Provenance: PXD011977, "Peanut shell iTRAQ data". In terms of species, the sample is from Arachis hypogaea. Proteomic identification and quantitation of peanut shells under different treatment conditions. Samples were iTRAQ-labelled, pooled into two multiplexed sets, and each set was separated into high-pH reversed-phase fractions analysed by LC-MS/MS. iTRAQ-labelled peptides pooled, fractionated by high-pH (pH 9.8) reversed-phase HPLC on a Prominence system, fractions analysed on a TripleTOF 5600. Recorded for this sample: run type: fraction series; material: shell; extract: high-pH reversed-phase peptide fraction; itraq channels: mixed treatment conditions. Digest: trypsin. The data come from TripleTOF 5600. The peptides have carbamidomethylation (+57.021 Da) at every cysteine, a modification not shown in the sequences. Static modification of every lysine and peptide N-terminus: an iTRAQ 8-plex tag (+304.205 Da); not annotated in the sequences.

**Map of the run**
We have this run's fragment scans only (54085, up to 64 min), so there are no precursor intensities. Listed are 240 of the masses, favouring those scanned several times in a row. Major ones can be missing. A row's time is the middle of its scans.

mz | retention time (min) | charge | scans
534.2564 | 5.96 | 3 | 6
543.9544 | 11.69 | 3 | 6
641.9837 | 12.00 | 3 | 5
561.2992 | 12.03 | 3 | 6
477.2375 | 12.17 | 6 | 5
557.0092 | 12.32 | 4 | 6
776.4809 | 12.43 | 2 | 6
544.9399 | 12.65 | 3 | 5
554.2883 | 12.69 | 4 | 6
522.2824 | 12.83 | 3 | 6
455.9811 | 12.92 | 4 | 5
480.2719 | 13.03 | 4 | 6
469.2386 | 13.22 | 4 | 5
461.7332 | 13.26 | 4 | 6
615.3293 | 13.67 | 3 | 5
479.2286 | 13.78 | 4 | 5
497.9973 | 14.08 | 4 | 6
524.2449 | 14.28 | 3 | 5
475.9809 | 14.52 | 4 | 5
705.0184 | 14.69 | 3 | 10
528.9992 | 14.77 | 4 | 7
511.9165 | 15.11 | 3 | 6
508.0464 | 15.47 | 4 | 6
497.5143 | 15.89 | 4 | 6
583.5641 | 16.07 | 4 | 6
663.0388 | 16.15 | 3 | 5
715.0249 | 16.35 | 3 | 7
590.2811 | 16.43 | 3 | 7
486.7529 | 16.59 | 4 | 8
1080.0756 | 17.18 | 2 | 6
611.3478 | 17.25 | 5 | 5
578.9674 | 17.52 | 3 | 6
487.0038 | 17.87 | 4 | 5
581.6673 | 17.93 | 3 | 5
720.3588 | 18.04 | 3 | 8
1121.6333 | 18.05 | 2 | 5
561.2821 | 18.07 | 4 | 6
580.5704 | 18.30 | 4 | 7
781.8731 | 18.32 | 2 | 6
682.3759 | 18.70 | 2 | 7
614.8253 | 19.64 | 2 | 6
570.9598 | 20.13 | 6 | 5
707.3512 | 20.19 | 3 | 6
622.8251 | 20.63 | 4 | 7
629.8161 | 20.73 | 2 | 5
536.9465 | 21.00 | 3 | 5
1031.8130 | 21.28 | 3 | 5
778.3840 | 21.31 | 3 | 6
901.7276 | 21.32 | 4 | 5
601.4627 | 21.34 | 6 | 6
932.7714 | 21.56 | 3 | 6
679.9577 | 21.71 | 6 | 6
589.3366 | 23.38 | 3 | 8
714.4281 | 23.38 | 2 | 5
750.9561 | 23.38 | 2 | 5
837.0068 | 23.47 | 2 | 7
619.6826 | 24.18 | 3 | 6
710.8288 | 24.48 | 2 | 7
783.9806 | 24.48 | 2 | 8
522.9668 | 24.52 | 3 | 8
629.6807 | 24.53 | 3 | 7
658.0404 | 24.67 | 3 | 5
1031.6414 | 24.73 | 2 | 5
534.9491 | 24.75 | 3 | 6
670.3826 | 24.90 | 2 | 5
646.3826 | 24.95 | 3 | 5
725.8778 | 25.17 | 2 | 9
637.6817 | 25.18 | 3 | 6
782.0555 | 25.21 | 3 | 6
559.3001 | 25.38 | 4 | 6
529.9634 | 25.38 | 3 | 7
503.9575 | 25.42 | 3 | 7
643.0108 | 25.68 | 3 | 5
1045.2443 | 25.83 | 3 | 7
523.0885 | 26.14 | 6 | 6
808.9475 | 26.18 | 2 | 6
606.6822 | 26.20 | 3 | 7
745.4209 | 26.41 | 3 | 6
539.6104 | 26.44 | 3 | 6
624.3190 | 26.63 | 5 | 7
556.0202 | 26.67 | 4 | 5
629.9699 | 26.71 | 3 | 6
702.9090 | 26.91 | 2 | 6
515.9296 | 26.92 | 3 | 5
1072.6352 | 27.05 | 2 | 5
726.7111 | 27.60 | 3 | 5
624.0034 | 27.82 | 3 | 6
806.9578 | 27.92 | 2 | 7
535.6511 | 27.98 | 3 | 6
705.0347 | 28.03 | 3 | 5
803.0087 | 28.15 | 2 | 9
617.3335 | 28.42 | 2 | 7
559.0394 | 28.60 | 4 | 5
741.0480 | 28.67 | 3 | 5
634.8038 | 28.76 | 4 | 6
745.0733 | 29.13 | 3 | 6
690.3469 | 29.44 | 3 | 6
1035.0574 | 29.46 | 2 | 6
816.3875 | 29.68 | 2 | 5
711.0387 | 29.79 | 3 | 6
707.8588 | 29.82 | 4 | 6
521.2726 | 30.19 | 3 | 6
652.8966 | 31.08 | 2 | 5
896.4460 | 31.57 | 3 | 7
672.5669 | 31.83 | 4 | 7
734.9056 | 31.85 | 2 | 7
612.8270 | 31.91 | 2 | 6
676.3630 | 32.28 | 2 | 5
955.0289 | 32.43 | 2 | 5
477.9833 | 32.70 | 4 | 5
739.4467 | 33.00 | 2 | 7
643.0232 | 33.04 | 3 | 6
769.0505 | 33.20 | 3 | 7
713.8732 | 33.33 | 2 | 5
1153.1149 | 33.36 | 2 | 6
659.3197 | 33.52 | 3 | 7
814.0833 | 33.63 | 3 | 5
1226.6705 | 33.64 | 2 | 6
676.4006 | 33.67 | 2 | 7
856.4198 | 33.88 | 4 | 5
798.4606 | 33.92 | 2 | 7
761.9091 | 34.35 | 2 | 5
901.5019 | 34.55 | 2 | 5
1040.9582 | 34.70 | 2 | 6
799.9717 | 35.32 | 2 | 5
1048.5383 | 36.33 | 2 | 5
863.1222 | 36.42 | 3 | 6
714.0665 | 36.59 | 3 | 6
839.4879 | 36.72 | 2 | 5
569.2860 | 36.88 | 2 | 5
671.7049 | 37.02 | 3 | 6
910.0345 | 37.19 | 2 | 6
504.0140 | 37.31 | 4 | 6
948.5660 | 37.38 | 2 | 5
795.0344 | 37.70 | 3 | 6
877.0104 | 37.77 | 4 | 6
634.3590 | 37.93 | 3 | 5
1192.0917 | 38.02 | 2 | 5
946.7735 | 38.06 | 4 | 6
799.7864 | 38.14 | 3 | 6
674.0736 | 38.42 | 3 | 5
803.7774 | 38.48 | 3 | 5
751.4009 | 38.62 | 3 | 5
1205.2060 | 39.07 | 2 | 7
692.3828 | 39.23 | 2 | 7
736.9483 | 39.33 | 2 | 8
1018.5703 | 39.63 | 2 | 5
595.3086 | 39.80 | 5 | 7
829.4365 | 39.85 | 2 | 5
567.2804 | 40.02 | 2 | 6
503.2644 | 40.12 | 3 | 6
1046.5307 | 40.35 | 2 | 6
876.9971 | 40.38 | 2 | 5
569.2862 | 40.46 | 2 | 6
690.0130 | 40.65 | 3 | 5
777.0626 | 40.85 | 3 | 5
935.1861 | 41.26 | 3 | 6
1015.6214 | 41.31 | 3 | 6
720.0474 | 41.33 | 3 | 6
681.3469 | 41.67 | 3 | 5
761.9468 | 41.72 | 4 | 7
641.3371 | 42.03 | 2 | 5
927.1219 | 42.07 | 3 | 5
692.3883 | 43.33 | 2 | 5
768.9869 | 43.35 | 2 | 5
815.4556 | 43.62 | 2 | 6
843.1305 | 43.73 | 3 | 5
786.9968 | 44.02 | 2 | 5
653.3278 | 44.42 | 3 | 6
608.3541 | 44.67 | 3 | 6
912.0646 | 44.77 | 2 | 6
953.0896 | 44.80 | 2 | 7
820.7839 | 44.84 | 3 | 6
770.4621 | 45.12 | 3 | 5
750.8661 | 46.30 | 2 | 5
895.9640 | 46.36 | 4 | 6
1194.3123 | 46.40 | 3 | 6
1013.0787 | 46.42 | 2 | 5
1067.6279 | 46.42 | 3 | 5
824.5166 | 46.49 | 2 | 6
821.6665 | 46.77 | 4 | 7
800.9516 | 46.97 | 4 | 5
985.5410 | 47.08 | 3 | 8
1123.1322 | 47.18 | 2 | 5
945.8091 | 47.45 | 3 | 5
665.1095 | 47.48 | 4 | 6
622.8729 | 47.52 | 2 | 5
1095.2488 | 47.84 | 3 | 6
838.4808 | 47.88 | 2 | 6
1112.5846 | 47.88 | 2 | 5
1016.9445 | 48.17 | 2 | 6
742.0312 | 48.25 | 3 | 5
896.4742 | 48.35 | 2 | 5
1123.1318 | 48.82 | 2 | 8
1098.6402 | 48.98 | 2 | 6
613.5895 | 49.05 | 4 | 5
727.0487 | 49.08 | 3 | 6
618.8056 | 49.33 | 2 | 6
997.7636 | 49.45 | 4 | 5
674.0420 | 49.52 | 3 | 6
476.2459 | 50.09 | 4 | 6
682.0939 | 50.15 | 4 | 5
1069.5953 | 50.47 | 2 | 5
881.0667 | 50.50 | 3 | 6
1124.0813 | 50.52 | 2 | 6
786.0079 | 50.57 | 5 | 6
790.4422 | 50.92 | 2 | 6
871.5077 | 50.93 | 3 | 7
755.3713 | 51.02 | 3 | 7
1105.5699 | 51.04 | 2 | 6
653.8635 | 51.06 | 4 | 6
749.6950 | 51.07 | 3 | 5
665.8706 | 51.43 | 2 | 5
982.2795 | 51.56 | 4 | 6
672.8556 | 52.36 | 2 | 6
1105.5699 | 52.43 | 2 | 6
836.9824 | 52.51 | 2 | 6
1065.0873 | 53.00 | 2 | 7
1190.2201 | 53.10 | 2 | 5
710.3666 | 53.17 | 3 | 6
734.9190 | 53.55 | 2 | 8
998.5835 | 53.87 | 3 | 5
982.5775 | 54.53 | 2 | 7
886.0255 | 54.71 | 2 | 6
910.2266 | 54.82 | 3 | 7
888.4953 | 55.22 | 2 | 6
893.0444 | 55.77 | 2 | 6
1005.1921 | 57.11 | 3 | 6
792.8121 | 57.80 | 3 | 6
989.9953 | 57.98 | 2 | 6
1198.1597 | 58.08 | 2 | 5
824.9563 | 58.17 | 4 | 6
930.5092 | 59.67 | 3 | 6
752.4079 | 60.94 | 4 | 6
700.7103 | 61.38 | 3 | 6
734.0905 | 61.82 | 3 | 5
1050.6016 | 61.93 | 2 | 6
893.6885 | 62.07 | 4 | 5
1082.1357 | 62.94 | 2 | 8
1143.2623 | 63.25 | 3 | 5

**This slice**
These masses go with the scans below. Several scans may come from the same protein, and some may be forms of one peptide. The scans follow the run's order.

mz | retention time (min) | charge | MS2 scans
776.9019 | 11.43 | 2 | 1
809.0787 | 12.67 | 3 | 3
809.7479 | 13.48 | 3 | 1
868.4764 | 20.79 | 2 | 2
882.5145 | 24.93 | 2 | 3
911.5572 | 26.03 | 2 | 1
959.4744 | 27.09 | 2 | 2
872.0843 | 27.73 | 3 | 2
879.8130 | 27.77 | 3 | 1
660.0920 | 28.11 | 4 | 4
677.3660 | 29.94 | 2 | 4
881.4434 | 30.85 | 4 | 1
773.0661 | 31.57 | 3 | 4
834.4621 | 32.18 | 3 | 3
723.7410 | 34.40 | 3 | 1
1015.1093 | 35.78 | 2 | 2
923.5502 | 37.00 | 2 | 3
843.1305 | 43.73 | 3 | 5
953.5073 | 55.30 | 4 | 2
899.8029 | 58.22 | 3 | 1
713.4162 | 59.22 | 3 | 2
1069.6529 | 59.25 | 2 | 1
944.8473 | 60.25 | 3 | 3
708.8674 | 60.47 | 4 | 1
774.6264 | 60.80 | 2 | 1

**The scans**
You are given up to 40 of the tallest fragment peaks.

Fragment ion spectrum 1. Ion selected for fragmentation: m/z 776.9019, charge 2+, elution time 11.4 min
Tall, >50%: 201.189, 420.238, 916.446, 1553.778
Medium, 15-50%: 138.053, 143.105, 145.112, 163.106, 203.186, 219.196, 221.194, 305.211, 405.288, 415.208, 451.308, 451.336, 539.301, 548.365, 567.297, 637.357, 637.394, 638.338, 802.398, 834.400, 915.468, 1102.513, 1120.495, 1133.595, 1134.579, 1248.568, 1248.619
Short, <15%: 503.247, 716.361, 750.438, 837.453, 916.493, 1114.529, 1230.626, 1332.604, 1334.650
What each peak is:
mz,ion
637.394,y3 +GEK
915.468,y5 +YD
1133.595,y7 +FA
420.238,b1 +D
567.297,b2 +F
638.338,b3 +A
916.446,b5 +YD
1102.513,b7 +GE
Possible peptides:
  DFAYDGEK (90%)
From: Protein argonaute (Ahy_A07g031552, A0A445C479)

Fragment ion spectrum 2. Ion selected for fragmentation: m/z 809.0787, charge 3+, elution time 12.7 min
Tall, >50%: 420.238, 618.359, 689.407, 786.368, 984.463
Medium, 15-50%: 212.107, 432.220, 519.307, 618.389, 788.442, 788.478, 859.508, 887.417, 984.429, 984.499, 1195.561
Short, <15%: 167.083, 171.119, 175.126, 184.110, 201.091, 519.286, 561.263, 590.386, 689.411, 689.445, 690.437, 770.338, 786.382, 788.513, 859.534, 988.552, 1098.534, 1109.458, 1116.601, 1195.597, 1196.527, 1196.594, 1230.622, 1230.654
What each peak is:
mz,ion
432.220,y3 +QER
561.263,y4 +E
786.368,y6 +PQ
887.417,y7 +T
984.463,y8 +P
1098.534,y9 +N
1195.561,y10 +P
420.238,b1 +D
519.307,b2 +V
689.411,b4 +VA
788.478,b5 +V
859.508,b6 +A
988.552,b7 +E
1116.601,b8 +Q
1230.654,b9 +N
590.386,a3
Possible peptides:
  DVVAVAEQNPNPTPQEQER (99%)
From: CRAL-TRIO domain-containing protein (Ahy_B03g067310, A0A445A6E5)

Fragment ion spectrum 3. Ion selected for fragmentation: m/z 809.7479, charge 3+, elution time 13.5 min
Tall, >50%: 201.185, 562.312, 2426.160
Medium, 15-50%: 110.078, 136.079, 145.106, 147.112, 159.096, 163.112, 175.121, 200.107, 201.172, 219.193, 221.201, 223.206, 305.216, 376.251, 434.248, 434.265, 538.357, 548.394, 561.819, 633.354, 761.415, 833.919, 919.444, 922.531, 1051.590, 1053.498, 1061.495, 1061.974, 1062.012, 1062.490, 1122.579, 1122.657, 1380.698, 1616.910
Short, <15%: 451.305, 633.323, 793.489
What each peak is:
mz,ion
175.121,y1 +R
793.489,y3 +WK
922.531,y4 +E
1051.590,y5 +E
561.819,y6^2+ +A
1380.698,y8 +EE
833.919,y11^2+ +SAQ
434.248,b1 +E
562.312,b2 +Q
633.354,b3 +A
761.415,b4 +Q
Possible peptides:
  EQAQSAQEEAEEWKR (99%)
From: GB1/RHD3-type G domain-containing protein (Ahy_A03g011504, A0A445DQX3)

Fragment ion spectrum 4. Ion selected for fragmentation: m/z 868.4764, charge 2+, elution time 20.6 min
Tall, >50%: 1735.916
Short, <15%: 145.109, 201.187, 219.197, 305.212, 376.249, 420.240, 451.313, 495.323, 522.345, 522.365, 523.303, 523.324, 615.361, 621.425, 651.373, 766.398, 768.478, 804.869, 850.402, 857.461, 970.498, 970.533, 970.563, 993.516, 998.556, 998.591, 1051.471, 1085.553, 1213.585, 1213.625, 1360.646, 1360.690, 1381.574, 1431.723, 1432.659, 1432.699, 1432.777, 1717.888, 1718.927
What each peak is:
mz,ion
615.361,y6
857.461,y8 +NQ
970.533,y9 +L
1085.553,y10 +D
1213.625,y11 +Q
1360.690,y12 +F
376.249,b1 +A
523.324,b2 +F
651.373,b3 +Q
766.398,b4 +D
993.516,b6 +LN
495.323,a2
305.212,cleaved tag
Possible peptides:
  AFQDLNQGNIVGR (99%)
From: Enoyl reductase (ER) domain-containing protein (Ahy_A03g012282, A0A445DSZ0)

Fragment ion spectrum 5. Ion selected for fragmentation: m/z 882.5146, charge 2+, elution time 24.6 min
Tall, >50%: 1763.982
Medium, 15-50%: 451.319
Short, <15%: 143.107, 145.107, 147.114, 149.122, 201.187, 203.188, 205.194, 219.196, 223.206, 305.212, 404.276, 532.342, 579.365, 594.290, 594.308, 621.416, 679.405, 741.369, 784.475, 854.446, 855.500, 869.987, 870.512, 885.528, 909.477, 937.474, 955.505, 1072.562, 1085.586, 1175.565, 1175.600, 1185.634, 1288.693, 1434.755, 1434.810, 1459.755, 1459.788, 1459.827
What each peak is:
mz,ion
451.319,y1 +K
579.365,y2 +Q
404.276,b1 +V
532.342,b2 +Q
679.405,b3 +F
1072.562,b6 +TEY
1185.634,b7 +I
305.212,cleaved tag
Possible peptides:
  VQFTEYIQK (99%)
From: Proteasome subunit beta (Ahy_B03g065046, A0A445A0P3)

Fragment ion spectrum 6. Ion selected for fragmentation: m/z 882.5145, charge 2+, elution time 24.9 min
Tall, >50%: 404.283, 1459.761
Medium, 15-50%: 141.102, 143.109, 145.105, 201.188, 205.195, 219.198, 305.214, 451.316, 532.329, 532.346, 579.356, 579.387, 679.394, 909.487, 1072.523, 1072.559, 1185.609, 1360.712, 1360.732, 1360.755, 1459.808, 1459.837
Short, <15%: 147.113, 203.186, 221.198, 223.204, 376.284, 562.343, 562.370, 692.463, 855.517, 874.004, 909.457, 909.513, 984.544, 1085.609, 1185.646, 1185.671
The same precursor as scan 5 and at about the same time. The peaks in common include scan 5's b1, b2, b6, b7 and y1.
What each peak is:
mz,ion
451.316,y1 +K
579.387,y2 +Q
692.463,y3 +I
855.517,y4 +Y
1085.609,y6 +TE
1360.732,y8 +QF
404.283,b1 +V
532.346,b2 +Q
909.487,b5 +FTE
1072.559,b6 +Y
1185.646,b7 +I
562.343,y2-17
376.284,a1
874.004,prec-17^2+
305.214,cleaved tag
Possible peptides:
  VQFTEYIQK (99%)
From: Proteasome subunit beta (Ahy_B03g065046, A0A445A0P3)

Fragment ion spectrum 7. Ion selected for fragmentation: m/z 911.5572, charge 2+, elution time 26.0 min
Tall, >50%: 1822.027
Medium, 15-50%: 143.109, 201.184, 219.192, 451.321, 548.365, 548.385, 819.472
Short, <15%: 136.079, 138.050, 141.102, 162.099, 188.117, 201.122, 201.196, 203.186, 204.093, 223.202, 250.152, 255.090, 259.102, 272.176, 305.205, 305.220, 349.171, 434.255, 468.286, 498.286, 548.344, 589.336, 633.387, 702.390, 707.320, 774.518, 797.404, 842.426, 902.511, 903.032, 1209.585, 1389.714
What each peak is:
mz,ion
451.321,y1 +K
548.365,y2 +P
633.387,b3 +TLN
819.472,b5 +SV
903.032,prec-17^2+
Possible peptides:
  TLNSVVENLPK (90%)
From: EF-hand domain-containing protein (Ahy_B03g067726, A0A445A7L2)

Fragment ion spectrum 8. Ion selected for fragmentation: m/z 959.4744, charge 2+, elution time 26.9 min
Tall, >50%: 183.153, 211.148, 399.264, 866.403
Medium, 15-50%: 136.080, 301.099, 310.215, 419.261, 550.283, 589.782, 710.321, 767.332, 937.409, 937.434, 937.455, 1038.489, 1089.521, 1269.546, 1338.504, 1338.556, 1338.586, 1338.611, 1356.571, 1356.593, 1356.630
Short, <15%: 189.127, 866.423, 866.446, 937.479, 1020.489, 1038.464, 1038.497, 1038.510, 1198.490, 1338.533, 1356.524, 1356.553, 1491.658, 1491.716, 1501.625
What each peak is:
mz,ion
189.127,y2 +VA
399.264,y4 +PI
419.261,b1 +N
710.321,b3 +MC
866.423,b5 +GV
937.455,b6 +A
1038.497,b7 +T
1269.546,b9 +CA
1356.593,b10 +S
1020.489,b7-18
1338.586,b10-18
1501.625,b11-18
310.215,internal-PIV
Possible peptides:
  NMCGVATCASYPIVA (99%)
From: Thiol protease aleurain-like (Ahy_A03g013804, A0A445DW87)

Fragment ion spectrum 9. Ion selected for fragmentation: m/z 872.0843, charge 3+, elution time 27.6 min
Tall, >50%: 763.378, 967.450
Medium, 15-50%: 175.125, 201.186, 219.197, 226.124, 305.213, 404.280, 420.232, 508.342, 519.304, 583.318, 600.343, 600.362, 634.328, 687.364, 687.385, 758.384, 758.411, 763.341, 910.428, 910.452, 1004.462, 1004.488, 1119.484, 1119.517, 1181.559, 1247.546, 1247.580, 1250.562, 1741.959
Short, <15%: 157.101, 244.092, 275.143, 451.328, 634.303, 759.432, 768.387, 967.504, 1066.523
What each peak is:
mz,ion
600.343,y5
687.385,y6 +S
758.411,y7 +A
1004.488,y9 +MD
1119.517,y10 +D
1247.580,y11 +Q
404.280,b1 +V
519.304,b2 +D
634.328,b3 +D
763.378,b4 +E
910.452,b5 +F
967.450,b6 +G
1066.523,b7 +V
1181.559,b8 +D
583.318,y5-17
1250.562,b9-18
244.092,internal-QD
305.213,cleaved tag
Possible peptides:
  VDDEFGVDSVQDMDASPQTVR (99%)
From: GB1/RHD3-type G domain-containing protein (Ahy_A03g011504, A0A445DQX3)

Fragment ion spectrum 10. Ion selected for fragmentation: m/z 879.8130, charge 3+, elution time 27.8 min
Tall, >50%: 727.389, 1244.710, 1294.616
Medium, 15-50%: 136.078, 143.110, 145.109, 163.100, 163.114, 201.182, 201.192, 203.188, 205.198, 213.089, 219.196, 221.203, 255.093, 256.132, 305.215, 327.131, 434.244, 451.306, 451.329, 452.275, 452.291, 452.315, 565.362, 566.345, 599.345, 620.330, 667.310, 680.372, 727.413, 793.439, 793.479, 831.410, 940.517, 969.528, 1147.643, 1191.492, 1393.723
What each peak is:
mz,ion
565.362,y2 +NK
793.479,y4 +ID
1147.643,y8
1244.710,y9 +P
452.275,b1 +F
599.345,b2 +F
727.413,b3 +Q
1294.616,b9
1393.723,b10 +V
327.131,internal-PDN
Possible peptides:
  FFQPGSPDNVPPGTVIDNK (90%)
From: Protein argonaute (Ahy_A07g031552, A0A445C479)

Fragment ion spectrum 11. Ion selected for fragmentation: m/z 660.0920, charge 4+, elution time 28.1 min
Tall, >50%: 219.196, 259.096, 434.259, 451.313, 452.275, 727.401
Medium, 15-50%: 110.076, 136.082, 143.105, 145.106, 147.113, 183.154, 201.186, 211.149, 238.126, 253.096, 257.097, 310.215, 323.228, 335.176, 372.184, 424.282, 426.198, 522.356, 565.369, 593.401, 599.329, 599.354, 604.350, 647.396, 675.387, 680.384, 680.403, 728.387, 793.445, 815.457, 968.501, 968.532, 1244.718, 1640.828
The same neutral mass as scan 10, at another charge and at about the same time. Recurring here: that scan's b1, b2, b3, y2 and y9.
What each peak is:
mz,ion
451.313,y1 +K
565.369,y2 +N
680.384,y3 +D
1244.718,y9
452.275,b1 +F
599.354,b2 +F
727.401,b3 +Q
968.501,b6 +PGS
424.282,a1
426.198,internal-PDNV
Possible peptides:
  FFQPGSPDNVPPGTVIDNK (90%)
From: Protein argonaute (Ahy_A07g031552, A0A445C479)

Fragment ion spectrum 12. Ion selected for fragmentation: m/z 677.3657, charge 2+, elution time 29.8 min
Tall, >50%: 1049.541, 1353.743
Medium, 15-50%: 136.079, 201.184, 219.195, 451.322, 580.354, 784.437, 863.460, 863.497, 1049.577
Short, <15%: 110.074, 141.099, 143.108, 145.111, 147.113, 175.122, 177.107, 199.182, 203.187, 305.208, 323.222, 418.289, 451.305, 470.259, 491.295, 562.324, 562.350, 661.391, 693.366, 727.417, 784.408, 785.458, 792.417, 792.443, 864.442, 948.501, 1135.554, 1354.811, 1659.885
What each peak is:
mz,ion
693.366,y6
792.443,y7 +V
863.460,y8 +A
491.295,b1 +W
562.324,b2 +A
661.391,b3 +V
1353.743,prec
305.208,cleaved tag
Possible peptides:
  WAVVNFSAR (90%)
From: Protein argonaute (Ahy_A07g031552, A0A445C479)

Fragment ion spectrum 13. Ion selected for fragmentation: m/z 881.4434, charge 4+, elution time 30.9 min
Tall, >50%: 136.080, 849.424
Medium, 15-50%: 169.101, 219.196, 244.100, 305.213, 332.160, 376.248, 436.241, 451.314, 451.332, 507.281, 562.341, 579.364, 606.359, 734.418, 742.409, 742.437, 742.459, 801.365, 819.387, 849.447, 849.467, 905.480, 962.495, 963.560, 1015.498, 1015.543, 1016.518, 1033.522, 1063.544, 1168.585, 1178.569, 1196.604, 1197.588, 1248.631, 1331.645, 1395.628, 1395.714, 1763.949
What each peak is:
mz,ion
451.314,y1 +K
742.437,y3 +YQ
1248.631,y8
1395.714,y9 +M[Oxidation]
507.281,b2 +MA
606.359,b3 +V
734.418,b4 +Q
849.447,b5 +D
1033.522,b7 +PS
1196.604,b8 +Y
562.341,y2-17
1015.498,b7-18
1016.518,b7-17
1178.569,b8-18
332.160,internal-YPA
305.213,cleaved tag
Possible peptides:
  MAVQDPSYPAYVDSSVIM[Oxidation]GQTGYYQK (90%)
From: Aminotransferase class I/classII large domain-containing protein (Ahy_A02g005786, A0A445E7W0)

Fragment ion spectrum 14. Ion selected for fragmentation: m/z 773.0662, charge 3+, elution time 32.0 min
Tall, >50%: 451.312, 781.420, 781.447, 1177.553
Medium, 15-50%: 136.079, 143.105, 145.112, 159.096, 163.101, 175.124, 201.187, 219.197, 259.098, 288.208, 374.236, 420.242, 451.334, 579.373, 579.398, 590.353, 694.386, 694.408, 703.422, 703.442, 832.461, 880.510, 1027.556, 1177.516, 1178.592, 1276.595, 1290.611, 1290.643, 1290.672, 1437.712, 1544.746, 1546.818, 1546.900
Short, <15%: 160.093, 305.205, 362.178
What each peak is:
mz,ion
451.312,y1 +K
579.373,y3 +GA
694.408,y4 +D
781.447,y5 +S
880.510,y6 +V
1027.556,y7 +F
420.242,b1 +D
590.353,b3 +LG
703.422,b4 +I
832.461,b5 +E
1177.553,b8 +DDD
1290.643,b9 +I
1437.712,b10 +F
Possible peptides:
  DLGIEDDDIFVSDGAK (99%)
From: Aminotransferase class I/classII large domain-containing protein (Ahy_A02g005786, A0A445E7W0)

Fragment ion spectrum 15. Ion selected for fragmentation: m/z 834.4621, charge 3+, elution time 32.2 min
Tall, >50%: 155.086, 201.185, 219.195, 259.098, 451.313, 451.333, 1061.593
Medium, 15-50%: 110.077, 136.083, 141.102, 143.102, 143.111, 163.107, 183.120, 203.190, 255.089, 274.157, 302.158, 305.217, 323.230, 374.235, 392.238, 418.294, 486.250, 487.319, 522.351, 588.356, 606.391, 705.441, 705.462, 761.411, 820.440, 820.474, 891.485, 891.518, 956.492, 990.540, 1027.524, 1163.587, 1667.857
What each peak is:
mz,ion
451.313,y1 +K
522.351,y2 +A
956.492,y6
1027.524,y7 +A
392.238,b1 +S
705.441,b4 +ITV
487.319,b2-18
588.356,b3-18
Possible peptides:
  SITVNAVAPGFIASDMTAK (80%)
  SLTVNAVAPGFIASDMTAK (5%)
From: 3-oxoacyl-[acyl-carrier-protein] reductase (Ahy_A10g050549, A0A445B9N4)

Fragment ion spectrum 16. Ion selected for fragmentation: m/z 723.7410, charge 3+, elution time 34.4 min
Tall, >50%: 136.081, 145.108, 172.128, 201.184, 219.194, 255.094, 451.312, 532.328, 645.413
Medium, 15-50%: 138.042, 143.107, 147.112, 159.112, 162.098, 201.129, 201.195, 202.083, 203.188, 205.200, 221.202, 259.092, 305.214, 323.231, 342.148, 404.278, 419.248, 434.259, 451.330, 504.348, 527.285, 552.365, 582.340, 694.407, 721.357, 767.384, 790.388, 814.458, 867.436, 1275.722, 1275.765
What each peak is: none
Possible peptides: unidentified

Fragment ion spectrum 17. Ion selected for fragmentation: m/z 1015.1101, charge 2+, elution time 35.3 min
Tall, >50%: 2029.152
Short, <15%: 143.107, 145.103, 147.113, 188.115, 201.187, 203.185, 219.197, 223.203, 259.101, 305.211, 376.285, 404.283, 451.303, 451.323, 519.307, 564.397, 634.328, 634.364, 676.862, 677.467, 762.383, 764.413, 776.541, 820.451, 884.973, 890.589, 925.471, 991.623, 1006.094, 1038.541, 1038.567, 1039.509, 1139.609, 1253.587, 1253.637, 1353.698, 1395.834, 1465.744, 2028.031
What each peak is:
mz,ion
564.397,y2 +LK
776.541,y4 +VL
890.589,y5 +N
1395.834,y9
634.364,b3 +ITD
1038.567,b6 +QYL
1139.609,b7 +T
1006.094,prec-18^2+
305.211,cleaved tag
Possible peptides:
  ITDQYLTNVLLK (90%)
From: a variant or close relative of Protein argonaute (Ahy_A07g031552, A0A445C479)

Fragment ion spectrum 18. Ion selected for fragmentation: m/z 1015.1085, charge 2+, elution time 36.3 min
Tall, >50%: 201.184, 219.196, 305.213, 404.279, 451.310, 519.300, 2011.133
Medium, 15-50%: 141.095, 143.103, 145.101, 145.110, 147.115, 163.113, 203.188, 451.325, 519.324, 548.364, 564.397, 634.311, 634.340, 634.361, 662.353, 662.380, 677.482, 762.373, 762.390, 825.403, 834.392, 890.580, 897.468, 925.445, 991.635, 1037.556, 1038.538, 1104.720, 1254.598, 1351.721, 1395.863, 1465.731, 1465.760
Same precursor as scan 17. Recurring here: scan 17's b3, y2, y5 and y9.
What each peak is:
mz,ion
451.325,y1 +K
564.397,y2 +L
677.482,y3 +L
890.580,y5 +NV
991.635,y6 +T
1104.720,y7 +L
1395.863,y9 +QY
634.361,b3 +ITD
305.213,cleaved tag
Possible peptides:
  ITDQYLTNVLLK (99%)
From: a variant or close relative of Protein argonaute (Ahy_A07g031552, A0A445C479)

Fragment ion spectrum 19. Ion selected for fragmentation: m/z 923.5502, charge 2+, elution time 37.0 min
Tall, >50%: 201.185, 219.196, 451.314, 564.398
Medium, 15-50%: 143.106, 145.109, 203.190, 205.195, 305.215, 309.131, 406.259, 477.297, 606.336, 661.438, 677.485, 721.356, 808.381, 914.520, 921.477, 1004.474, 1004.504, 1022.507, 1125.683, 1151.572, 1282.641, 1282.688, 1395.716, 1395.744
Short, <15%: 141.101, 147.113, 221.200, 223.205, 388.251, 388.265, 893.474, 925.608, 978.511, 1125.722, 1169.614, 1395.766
What each peak is:
mz,ion
451.314,y1 +K
564.398,y2 +L
677.485,y3 +L
925.608,y5 +TF
1125.722,y7 +SL
406.259,b1 +T
477.297,b2 +A
606.336,b3 +E
721.356,b4 +D
921.477,b6 +SL
1169.614,b8 +TF
1282.688,b9 +L
1395.766,b10 +L
1004.504,b7-18
1151.572,b8-18
914.520,prec-18^2+
Possible peptides:
  TAEDSLTFLLK (99%)
From: Carboxypeptidase (Ahy_A01g001402, A0A445EN51)

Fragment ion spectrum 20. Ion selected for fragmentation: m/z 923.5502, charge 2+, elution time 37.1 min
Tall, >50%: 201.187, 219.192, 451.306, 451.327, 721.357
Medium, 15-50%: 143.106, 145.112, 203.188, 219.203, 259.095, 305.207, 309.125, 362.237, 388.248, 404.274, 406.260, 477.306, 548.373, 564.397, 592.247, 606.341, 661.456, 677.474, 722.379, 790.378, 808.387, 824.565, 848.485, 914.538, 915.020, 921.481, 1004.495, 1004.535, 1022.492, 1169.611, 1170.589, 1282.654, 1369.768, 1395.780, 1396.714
Same precursor as scan 19 and at about the same time. Recurring here: scan 19's b2, b3, b4, b6, b8, b10, y2 and y3.
What each peak is:
mz,ion
451.327,y1 +K
564.397,y2 +L
677.474,y3 +L
824.565,y4 +F
1369.768,y9
406.260,b1 +T
477.306,b2 +A
606.341,b3 +E
721.357,b4 +D
808.387,b5 +S
921.481,b6 +L
1169.611,b8 +TF
1395.780,b10 +LL
790.378,b5-18
1004.535,b7-18
914.538,prec-18^2+
915.020,prec-17^2+
Possible peptides:
  TAEDSLTFLLK (99%)
From: Carboxypeptidase (Ahy_A01g001402, A0A445EN51)

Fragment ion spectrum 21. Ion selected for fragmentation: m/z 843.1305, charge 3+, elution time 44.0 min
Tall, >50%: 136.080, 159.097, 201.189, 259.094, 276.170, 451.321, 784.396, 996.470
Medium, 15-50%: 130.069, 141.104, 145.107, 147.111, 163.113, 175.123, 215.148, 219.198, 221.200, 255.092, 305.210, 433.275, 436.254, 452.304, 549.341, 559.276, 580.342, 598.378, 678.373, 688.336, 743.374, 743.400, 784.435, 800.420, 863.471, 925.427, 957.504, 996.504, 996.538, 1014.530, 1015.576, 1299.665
What each peak is:
mz,ion
451.321,y1 +K
598.378,y2 +F
433.275,b1 +Q
580.342,b2 +F
743.400,b3 +Y
996.538,b6-18
Possible peptides:
  QFYTLGWVSGTGGSIAFK (65%)
  another sequence or form (35%)
From: Probable bifunctional methylthioribulose-1-phosphate dehydratase/enolase-phosphatase E1 (Ahy_B08g092587, A0A444Y4A9), if the peptide is right

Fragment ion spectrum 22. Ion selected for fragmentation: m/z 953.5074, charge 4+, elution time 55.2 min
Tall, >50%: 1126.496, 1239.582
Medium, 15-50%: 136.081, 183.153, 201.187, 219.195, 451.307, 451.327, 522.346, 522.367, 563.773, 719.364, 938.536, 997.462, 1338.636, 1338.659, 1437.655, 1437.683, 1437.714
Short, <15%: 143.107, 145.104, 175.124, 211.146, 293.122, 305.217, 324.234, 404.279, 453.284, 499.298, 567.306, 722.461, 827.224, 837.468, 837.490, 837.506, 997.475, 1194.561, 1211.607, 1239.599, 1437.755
What each peak is:
mz,ion
451.307,y1 +K
522.346,y2 +A
722.461,y4 +SL
837.506,y5 +D
938.536,y6 +T
499.298,b2 +GH
719.364,b4 +GY
997.462,b6 +YD
1126.496,b7 +E
1239.599,b8 +L
1338.659,b9 +V
1437.714,b10 +V
567.306,internal-PIIEN
Possible peptides:
  GHGYYDELVVPIIENTAYEYELTDSLAK (90%)
From: Probable bifunctional methylthioribulose-1-phosphate dehydratase/enolase-phosphatase E1 (Ahy_B08g092587, A0A444Y4A9)

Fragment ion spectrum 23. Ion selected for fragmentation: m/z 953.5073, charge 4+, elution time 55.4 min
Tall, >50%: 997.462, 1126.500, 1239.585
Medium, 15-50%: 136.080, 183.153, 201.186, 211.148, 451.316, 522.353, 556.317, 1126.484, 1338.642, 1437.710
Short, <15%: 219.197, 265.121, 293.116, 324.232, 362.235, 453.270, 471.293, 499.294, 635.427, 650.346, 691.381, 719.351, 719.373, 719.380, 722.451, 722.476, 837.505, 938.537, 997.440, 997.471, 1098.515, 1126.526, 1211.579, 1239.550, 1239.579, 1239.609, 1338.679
Same precursor as scan 22 and at about the same time. Recurring here: scan 22's b8, b9, b10, y1, y2, y4, y5 and y6.
What each peak is:
mz,ion
451.316,y1 +K
522.353,y2 +A
635.427,y3 +L
722.476,y4 +S
837.505,y5 +D
938.537,y6 +T
362.235,b1 +G
499.294,b2 +H
556.317,b3 +G
719.380,b4 +Y
997.471,b6 +YD
1126.500,b7 +E
1239.585,b8 +L
1338.679,b9 +V
1437.710,b10 +V
719.373,b10^2+
471.293,a2
691.381,a4
1098.515,a7
293.116,internal-YE
324.232,internal-PII
453.270,internal-PIIE
Possible peptides:
  GHGYYDELVVPIIENTAYEYELTDSLAK (99%)
From: Probable bifunctional methylthioribulose-1-phosphate dehydratase/enolase-phosphatase E1 (Ahy_B08g092587, A0A444Y4A9)

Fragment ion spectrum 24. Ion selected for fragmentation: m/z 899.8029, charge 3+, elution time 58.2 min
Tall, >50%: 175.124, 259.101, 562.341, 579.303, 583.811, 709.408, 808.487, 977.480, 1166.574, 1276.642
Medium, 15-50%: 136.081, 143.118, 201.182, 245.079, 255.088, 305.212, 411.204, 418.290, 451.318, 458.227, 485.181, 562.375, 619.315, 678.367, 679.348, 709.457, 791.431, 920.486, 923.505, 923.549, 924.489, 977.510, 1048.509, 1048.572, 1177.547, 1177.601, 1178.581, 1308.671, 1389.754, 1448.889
What each peak is:
mz,ion
678.367,y6
791.431,y7 +L
920.486,y8 +E
977.510,y9 +G
1177.601,y11 +EA
1276.642,y12 +V
1389.754,y13 +L
562.341,b3 +GTV
709.408,b4 +F
808.487,b5 +V
923.505,b6 +D
1308.671,b10
305.212,cleaved tag
Possible peptides:
  GTVFVDNEAALVEAGELVGAFER (99%)
From: Ornithine cyclodeaminase (Ahy_A09g046137, A0A445BNY0)

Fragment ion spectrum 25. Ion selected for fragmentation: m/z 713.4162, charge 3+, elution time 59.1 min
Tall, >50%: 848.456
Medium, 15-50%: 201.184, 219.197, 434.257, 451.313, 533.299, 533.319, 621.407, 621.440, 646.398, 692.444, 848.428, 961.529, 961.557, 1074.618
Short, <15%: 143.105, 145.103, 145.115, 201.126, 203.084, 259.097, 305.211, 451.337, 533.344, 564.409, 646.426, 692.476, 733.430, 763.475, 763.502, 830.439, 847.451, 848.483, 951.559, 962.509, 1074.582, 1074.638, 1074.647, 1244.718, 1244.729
What each peak is:
mz,ion
451.313,y1 +K
564.409,y2 +L
763.502,y5 +AAG
951.559,y7 +GM
434.257,b1 +E
533.319,b2 +V
646.398,b3 +L
733.430,b4 +S
848.456,b5 +D
961.557,b6 +I
1074.638,b7 +L
1244.729,b9 +LG
203.084,internal-MA
305.211,cleaved tag
Possible peptides:
  EVLSDILLGMAAGLK (99%)
From: EF-hand domain-containing protein (Ahy_B03g067726, A0A445A7L2)

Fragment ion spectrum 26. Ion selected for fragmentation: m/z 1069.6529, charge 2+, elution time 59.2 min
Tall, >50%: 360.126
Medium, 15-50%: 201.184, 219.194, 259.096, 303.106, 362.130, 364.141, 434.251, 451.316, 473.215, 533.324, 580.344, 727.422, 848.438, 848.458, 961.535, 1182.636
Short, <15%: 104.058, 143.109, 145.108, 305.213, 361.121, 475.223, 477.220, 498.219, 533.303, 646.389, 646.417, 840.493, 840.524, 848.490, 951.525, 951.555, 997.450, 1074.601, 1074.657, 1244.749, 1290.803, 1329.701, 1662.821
Same neutral mass as scan 25, at another charge and at about the same time. The peaks in common include scan 25's b1, b2, b5, b6, b9, y1 and y7.
What each peak is:
mz,ion
451.316,y1 +K
951.555,y7
1290.803,y10 +ILL
434.251,b1 +E
533.324,b2 +V
646.417,b3 +L
848.458,b5 +SD
961.535,b6 +I
1244.749,b9 +LLG
305.213,cleaved tag
Possible peptides:
  EVLSDILLGMAAGLK (99%)
From: EF-hand domain-containing protein (Ahy_B03g067726, A0A445A7L2)

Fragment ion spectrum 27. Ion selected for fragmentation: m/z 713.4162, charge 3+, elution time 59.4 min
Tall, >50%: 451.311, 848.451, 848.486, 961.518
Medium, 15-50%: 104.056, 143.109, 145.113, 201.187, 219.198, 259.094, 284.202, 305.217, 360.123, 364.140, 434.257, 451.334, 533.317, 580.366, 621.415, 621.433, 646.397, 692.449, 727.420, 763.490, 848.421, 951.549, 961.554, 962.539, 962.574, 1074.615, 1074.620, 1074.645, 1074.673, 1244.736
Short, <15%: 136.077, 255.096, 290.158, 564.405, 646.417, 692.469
Same precursor as scan 25 and at about the same time. The peaks in common include that scan's b5, b6, b7, b9, y1, y2, y5 and y7.
What each peak is:
mz,ion
451.311,y1 +K
564.405,y2 +L
621.415,y3 +G
692.469,y4 +A
763.490,y5 +A
951.549,y7 +GM
434.257,b1 +E
533.317,b2 +V
646.417,b3 +L
848.451,b5 +SD
961.554,b6 +I
1074.645,b7 +L
1244.736,b9 +LG
Possible peptides:
  EVLSDILLGMAAGLK (99%)
From: EF-hand domain-containing protein (Ahy_B03g067726, A0A445A7L2)

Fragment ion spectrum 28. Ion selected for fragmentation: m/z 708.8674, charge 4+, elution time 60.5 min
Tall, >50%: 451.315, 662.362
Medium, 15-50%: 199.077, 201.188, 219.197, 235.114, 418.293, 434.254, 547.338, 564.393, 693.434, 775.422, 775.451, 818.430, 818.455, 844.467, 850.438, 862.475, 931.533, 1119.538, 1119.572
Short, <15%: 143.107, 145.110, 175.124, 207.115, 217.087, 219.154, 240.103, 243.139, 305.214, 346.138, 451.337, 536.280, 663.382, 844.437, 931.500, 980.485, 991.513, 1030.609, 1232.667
What each peak is:
mz,ion
451.315,y1 +K
564.393,y2 +L
693.434,y3 +E
418.293,b1 +I
547.338,b2 +E
662.362,b3 +D
775.451,b4 +I
862.475,b5 +S
991.513,b6 +E
1119.572,b7 +Q
1232.667,b8 +L
844.467,b5-18
Possible peptides:
  IEDISEQLESFVESTQELK (99%)
From: Uncharacterized protein (Ahy_B07g086242, A0A444Y998)
Further peaks fit a co-eluting peptide: ELGVDLVIEGTGVFVDR/3 at m/z 708.05, with y4 536.280, b5 818.455, y8 850.438, b6 931.533

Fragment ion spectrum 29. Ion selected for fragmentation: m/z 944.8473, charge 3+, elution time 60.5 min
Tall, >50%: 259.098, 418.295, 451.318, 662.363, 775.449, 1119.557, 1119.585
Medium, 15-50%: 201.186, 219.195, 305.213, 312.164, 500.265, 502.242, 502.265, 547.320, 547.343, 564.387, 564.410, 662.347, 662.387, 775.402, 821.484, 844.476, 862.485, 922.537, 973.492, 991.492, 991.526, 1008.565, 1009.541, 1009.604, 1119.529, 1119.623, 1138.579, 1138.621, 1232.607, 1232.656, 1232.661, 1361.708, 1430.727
The same neutral mass as scan 28, in a different charge state and at about the same time. Recurring here: that scan's b2, b3, b4, b5, b6, b7, b8 and y1.
What each peak is:
mz,ion
451.318,y1 +K
564.410,y2 +L
922.537,y5 +TQE
1138.621,y7 +ES
418.295,b1 +I
547.343,b2 +E
662.363,b3 +D
775.449,b4 +I
862.485,b5 +S
991.526,b6 +E
1119.585,b7 +Q
1232.661,b8 +L
1361.708,b9 +E
844.476,b5-18
1430.727,b10-18
305.213,cleaved tag
Possible peptides:
  IEDISEQLESFVESTQELK (99%)
From: Uncharacterized protein (Ahy_B07g086242, A0A444Y998)

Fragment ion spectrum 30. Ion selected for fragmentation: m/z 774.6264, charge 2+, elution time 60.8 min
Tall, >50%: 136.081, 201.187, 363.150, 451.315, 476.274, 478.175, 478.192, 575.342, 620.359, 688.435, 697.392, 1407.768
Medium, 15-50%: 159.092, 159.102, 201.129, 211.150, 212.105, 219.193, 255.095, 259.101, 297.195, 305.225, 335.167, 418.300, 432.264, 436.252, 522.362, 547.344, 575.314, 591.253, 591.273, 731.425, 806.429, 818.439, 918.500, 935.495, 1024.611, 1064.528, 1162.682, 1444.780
What each peak is: none
Possible peptides: no confident match

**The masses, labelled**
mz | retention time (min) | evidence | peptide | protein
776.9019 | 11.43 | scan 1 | DFAYDGEK | Protein argonaute (A0A445C479)
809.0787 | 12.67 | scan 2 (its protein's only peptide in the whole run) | DVVAVAEQNPNPTPQEQER | CRAL-TRIO domain-containing protein (A0A445A6E5) (rests on one peptide)
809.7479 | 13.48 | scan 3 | EQAQSAQEEAEEWKR | GB1/RHD3-type G domain-containing protein (A0A445DQX3)
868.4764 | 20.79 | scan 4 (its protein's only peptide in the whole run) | AFQDLNQGNIVGR | Enoyl reductase (ER) domain-containing protein (A0A445DSZ0) (rests on one peptide)
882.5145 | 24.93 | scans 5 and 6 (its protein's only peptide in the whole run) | VQFTEYIQK | Proteasome subunit beta (A0A445A0P3) (rests on one peptide)
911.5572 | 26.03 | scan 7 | TLNSVVENLPK | EF-hand domain-containing protein (A0A445A7L2)
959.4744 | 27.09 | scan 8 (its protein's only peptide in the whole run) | NMCGVATCASYPIVA | Thiol protease aleurain-like (A0A445DW87) (rests on one peptide)
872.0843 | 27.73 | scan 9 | VDDEFGVDSVQDMDASPQTVR | GB1/RHD3-type G domain-containing protein (A0A445DQX3)
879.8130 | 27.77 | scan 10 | FFQPGSPDNVPPGTVIDNK | Protein argonaute (A0A445C479)
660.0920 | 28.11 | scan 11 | FFQPGSPDNVPPGTVIDNK | Protein argonaute (A0A445C479)
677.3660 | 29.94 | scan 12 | WAVVNFSAR | Protein argonaute (A0A445C479)
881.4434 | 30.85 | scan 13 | MAVQDPSYPAYVDSSVIM[Oxidation]GQTGYYQK | Aminotransferase class I/classII large domain-containing protein (A0A445E7W0)
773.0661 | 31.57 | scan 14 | DLGIEDDDIFVSDGAK | Aminotransferase class I/classII large domain-containing protein (A0A445E7W0)
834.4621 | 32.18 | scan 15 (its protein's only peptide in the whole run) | SITVNAVAPGFIASDMTAK (I or L uncertain) | 3-oxoacyl-[acyl-carrier-protein] reductase (A0A445B9N4) (rests on one peptide)
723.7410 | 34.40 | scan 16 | unlabelled | -
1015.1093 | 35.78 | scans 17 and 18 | ITDQYLTNVLLK | a variant or close relative of Protein argonaute (A0A445C479)
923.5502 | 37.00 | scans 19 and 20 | TAEDSLTFLLK | Carboxypeptidase (A0A445EN51)
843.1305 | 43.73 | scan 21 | QFYTLGWVSGTGGSIAFK (uncertain) | Probable bifunctional methylthioribulose-1-phosphate dehydratase/enolase-phosphatase E1 (A0A444Y4A9), if the peptide is right
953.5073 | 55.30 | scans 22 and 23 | GHGYYDELVVPIIENTAYEYELTDSLAK | Probable bifunctional methylthioribulose-1-phosphate dehydratase/enolase-phosphatase E1 (A0A444Y4A9)
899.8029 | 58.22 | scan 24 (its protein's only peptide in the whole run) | GTVFVDNEAALVEAGELVGAFER | Ornithine cyclodeaminase (A0A445BNY0) (rests on one peptide)
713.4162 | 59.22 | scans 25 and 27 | EVLSDILLGMAAGLK | EF-hand domain-containing protein (A0A445A7L2)
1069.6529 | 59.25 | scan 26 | EVLSDILLGMAAGLK | EF-hand domain-containing protein (A0A445A7L2)
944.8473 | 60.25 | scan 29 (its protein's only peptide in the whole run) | IEDISEQLESFVESTQELK | Uncharacterized protein (A0A444Y998) (rests on one peptide)
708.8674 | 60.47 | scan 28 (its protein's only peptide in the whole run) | IEDISEQLESFVESTQELK | Uncharacterized protein (A0A444Y998) (rests on one peptide)
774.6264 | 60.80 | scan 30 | unlabelled | -

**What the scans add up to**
- Scans 1, 10, 11, 12, 17 and 18: 4 peptides of Protein argonaute (Ahy_A07g031552, A0A445C479) or of its close relatives.
- Scans 3 and 9: 2 peptides of GB1/RHD3-type G domain-containing protein (Ahy_A03g011504, A0A445DQX3). These scans cover residues 634-648 and 961-981 of its 1060 residues.
- Scans 7, 25, 26 and 27: 2 peptides of EF-hand domain-containing protein (Ahy_B03g067726, A0A445A7L2). These scans cover residues 104-118 and 260-270 of its 375 residues.
- Scans 13 and 14: 2 peptides of Aminotransferase class I/classII large domain-containing protein (Ahy_A02g005786, A0A445E7W0). These scans cover residues 338-353 and 369-394 of its 656 residues.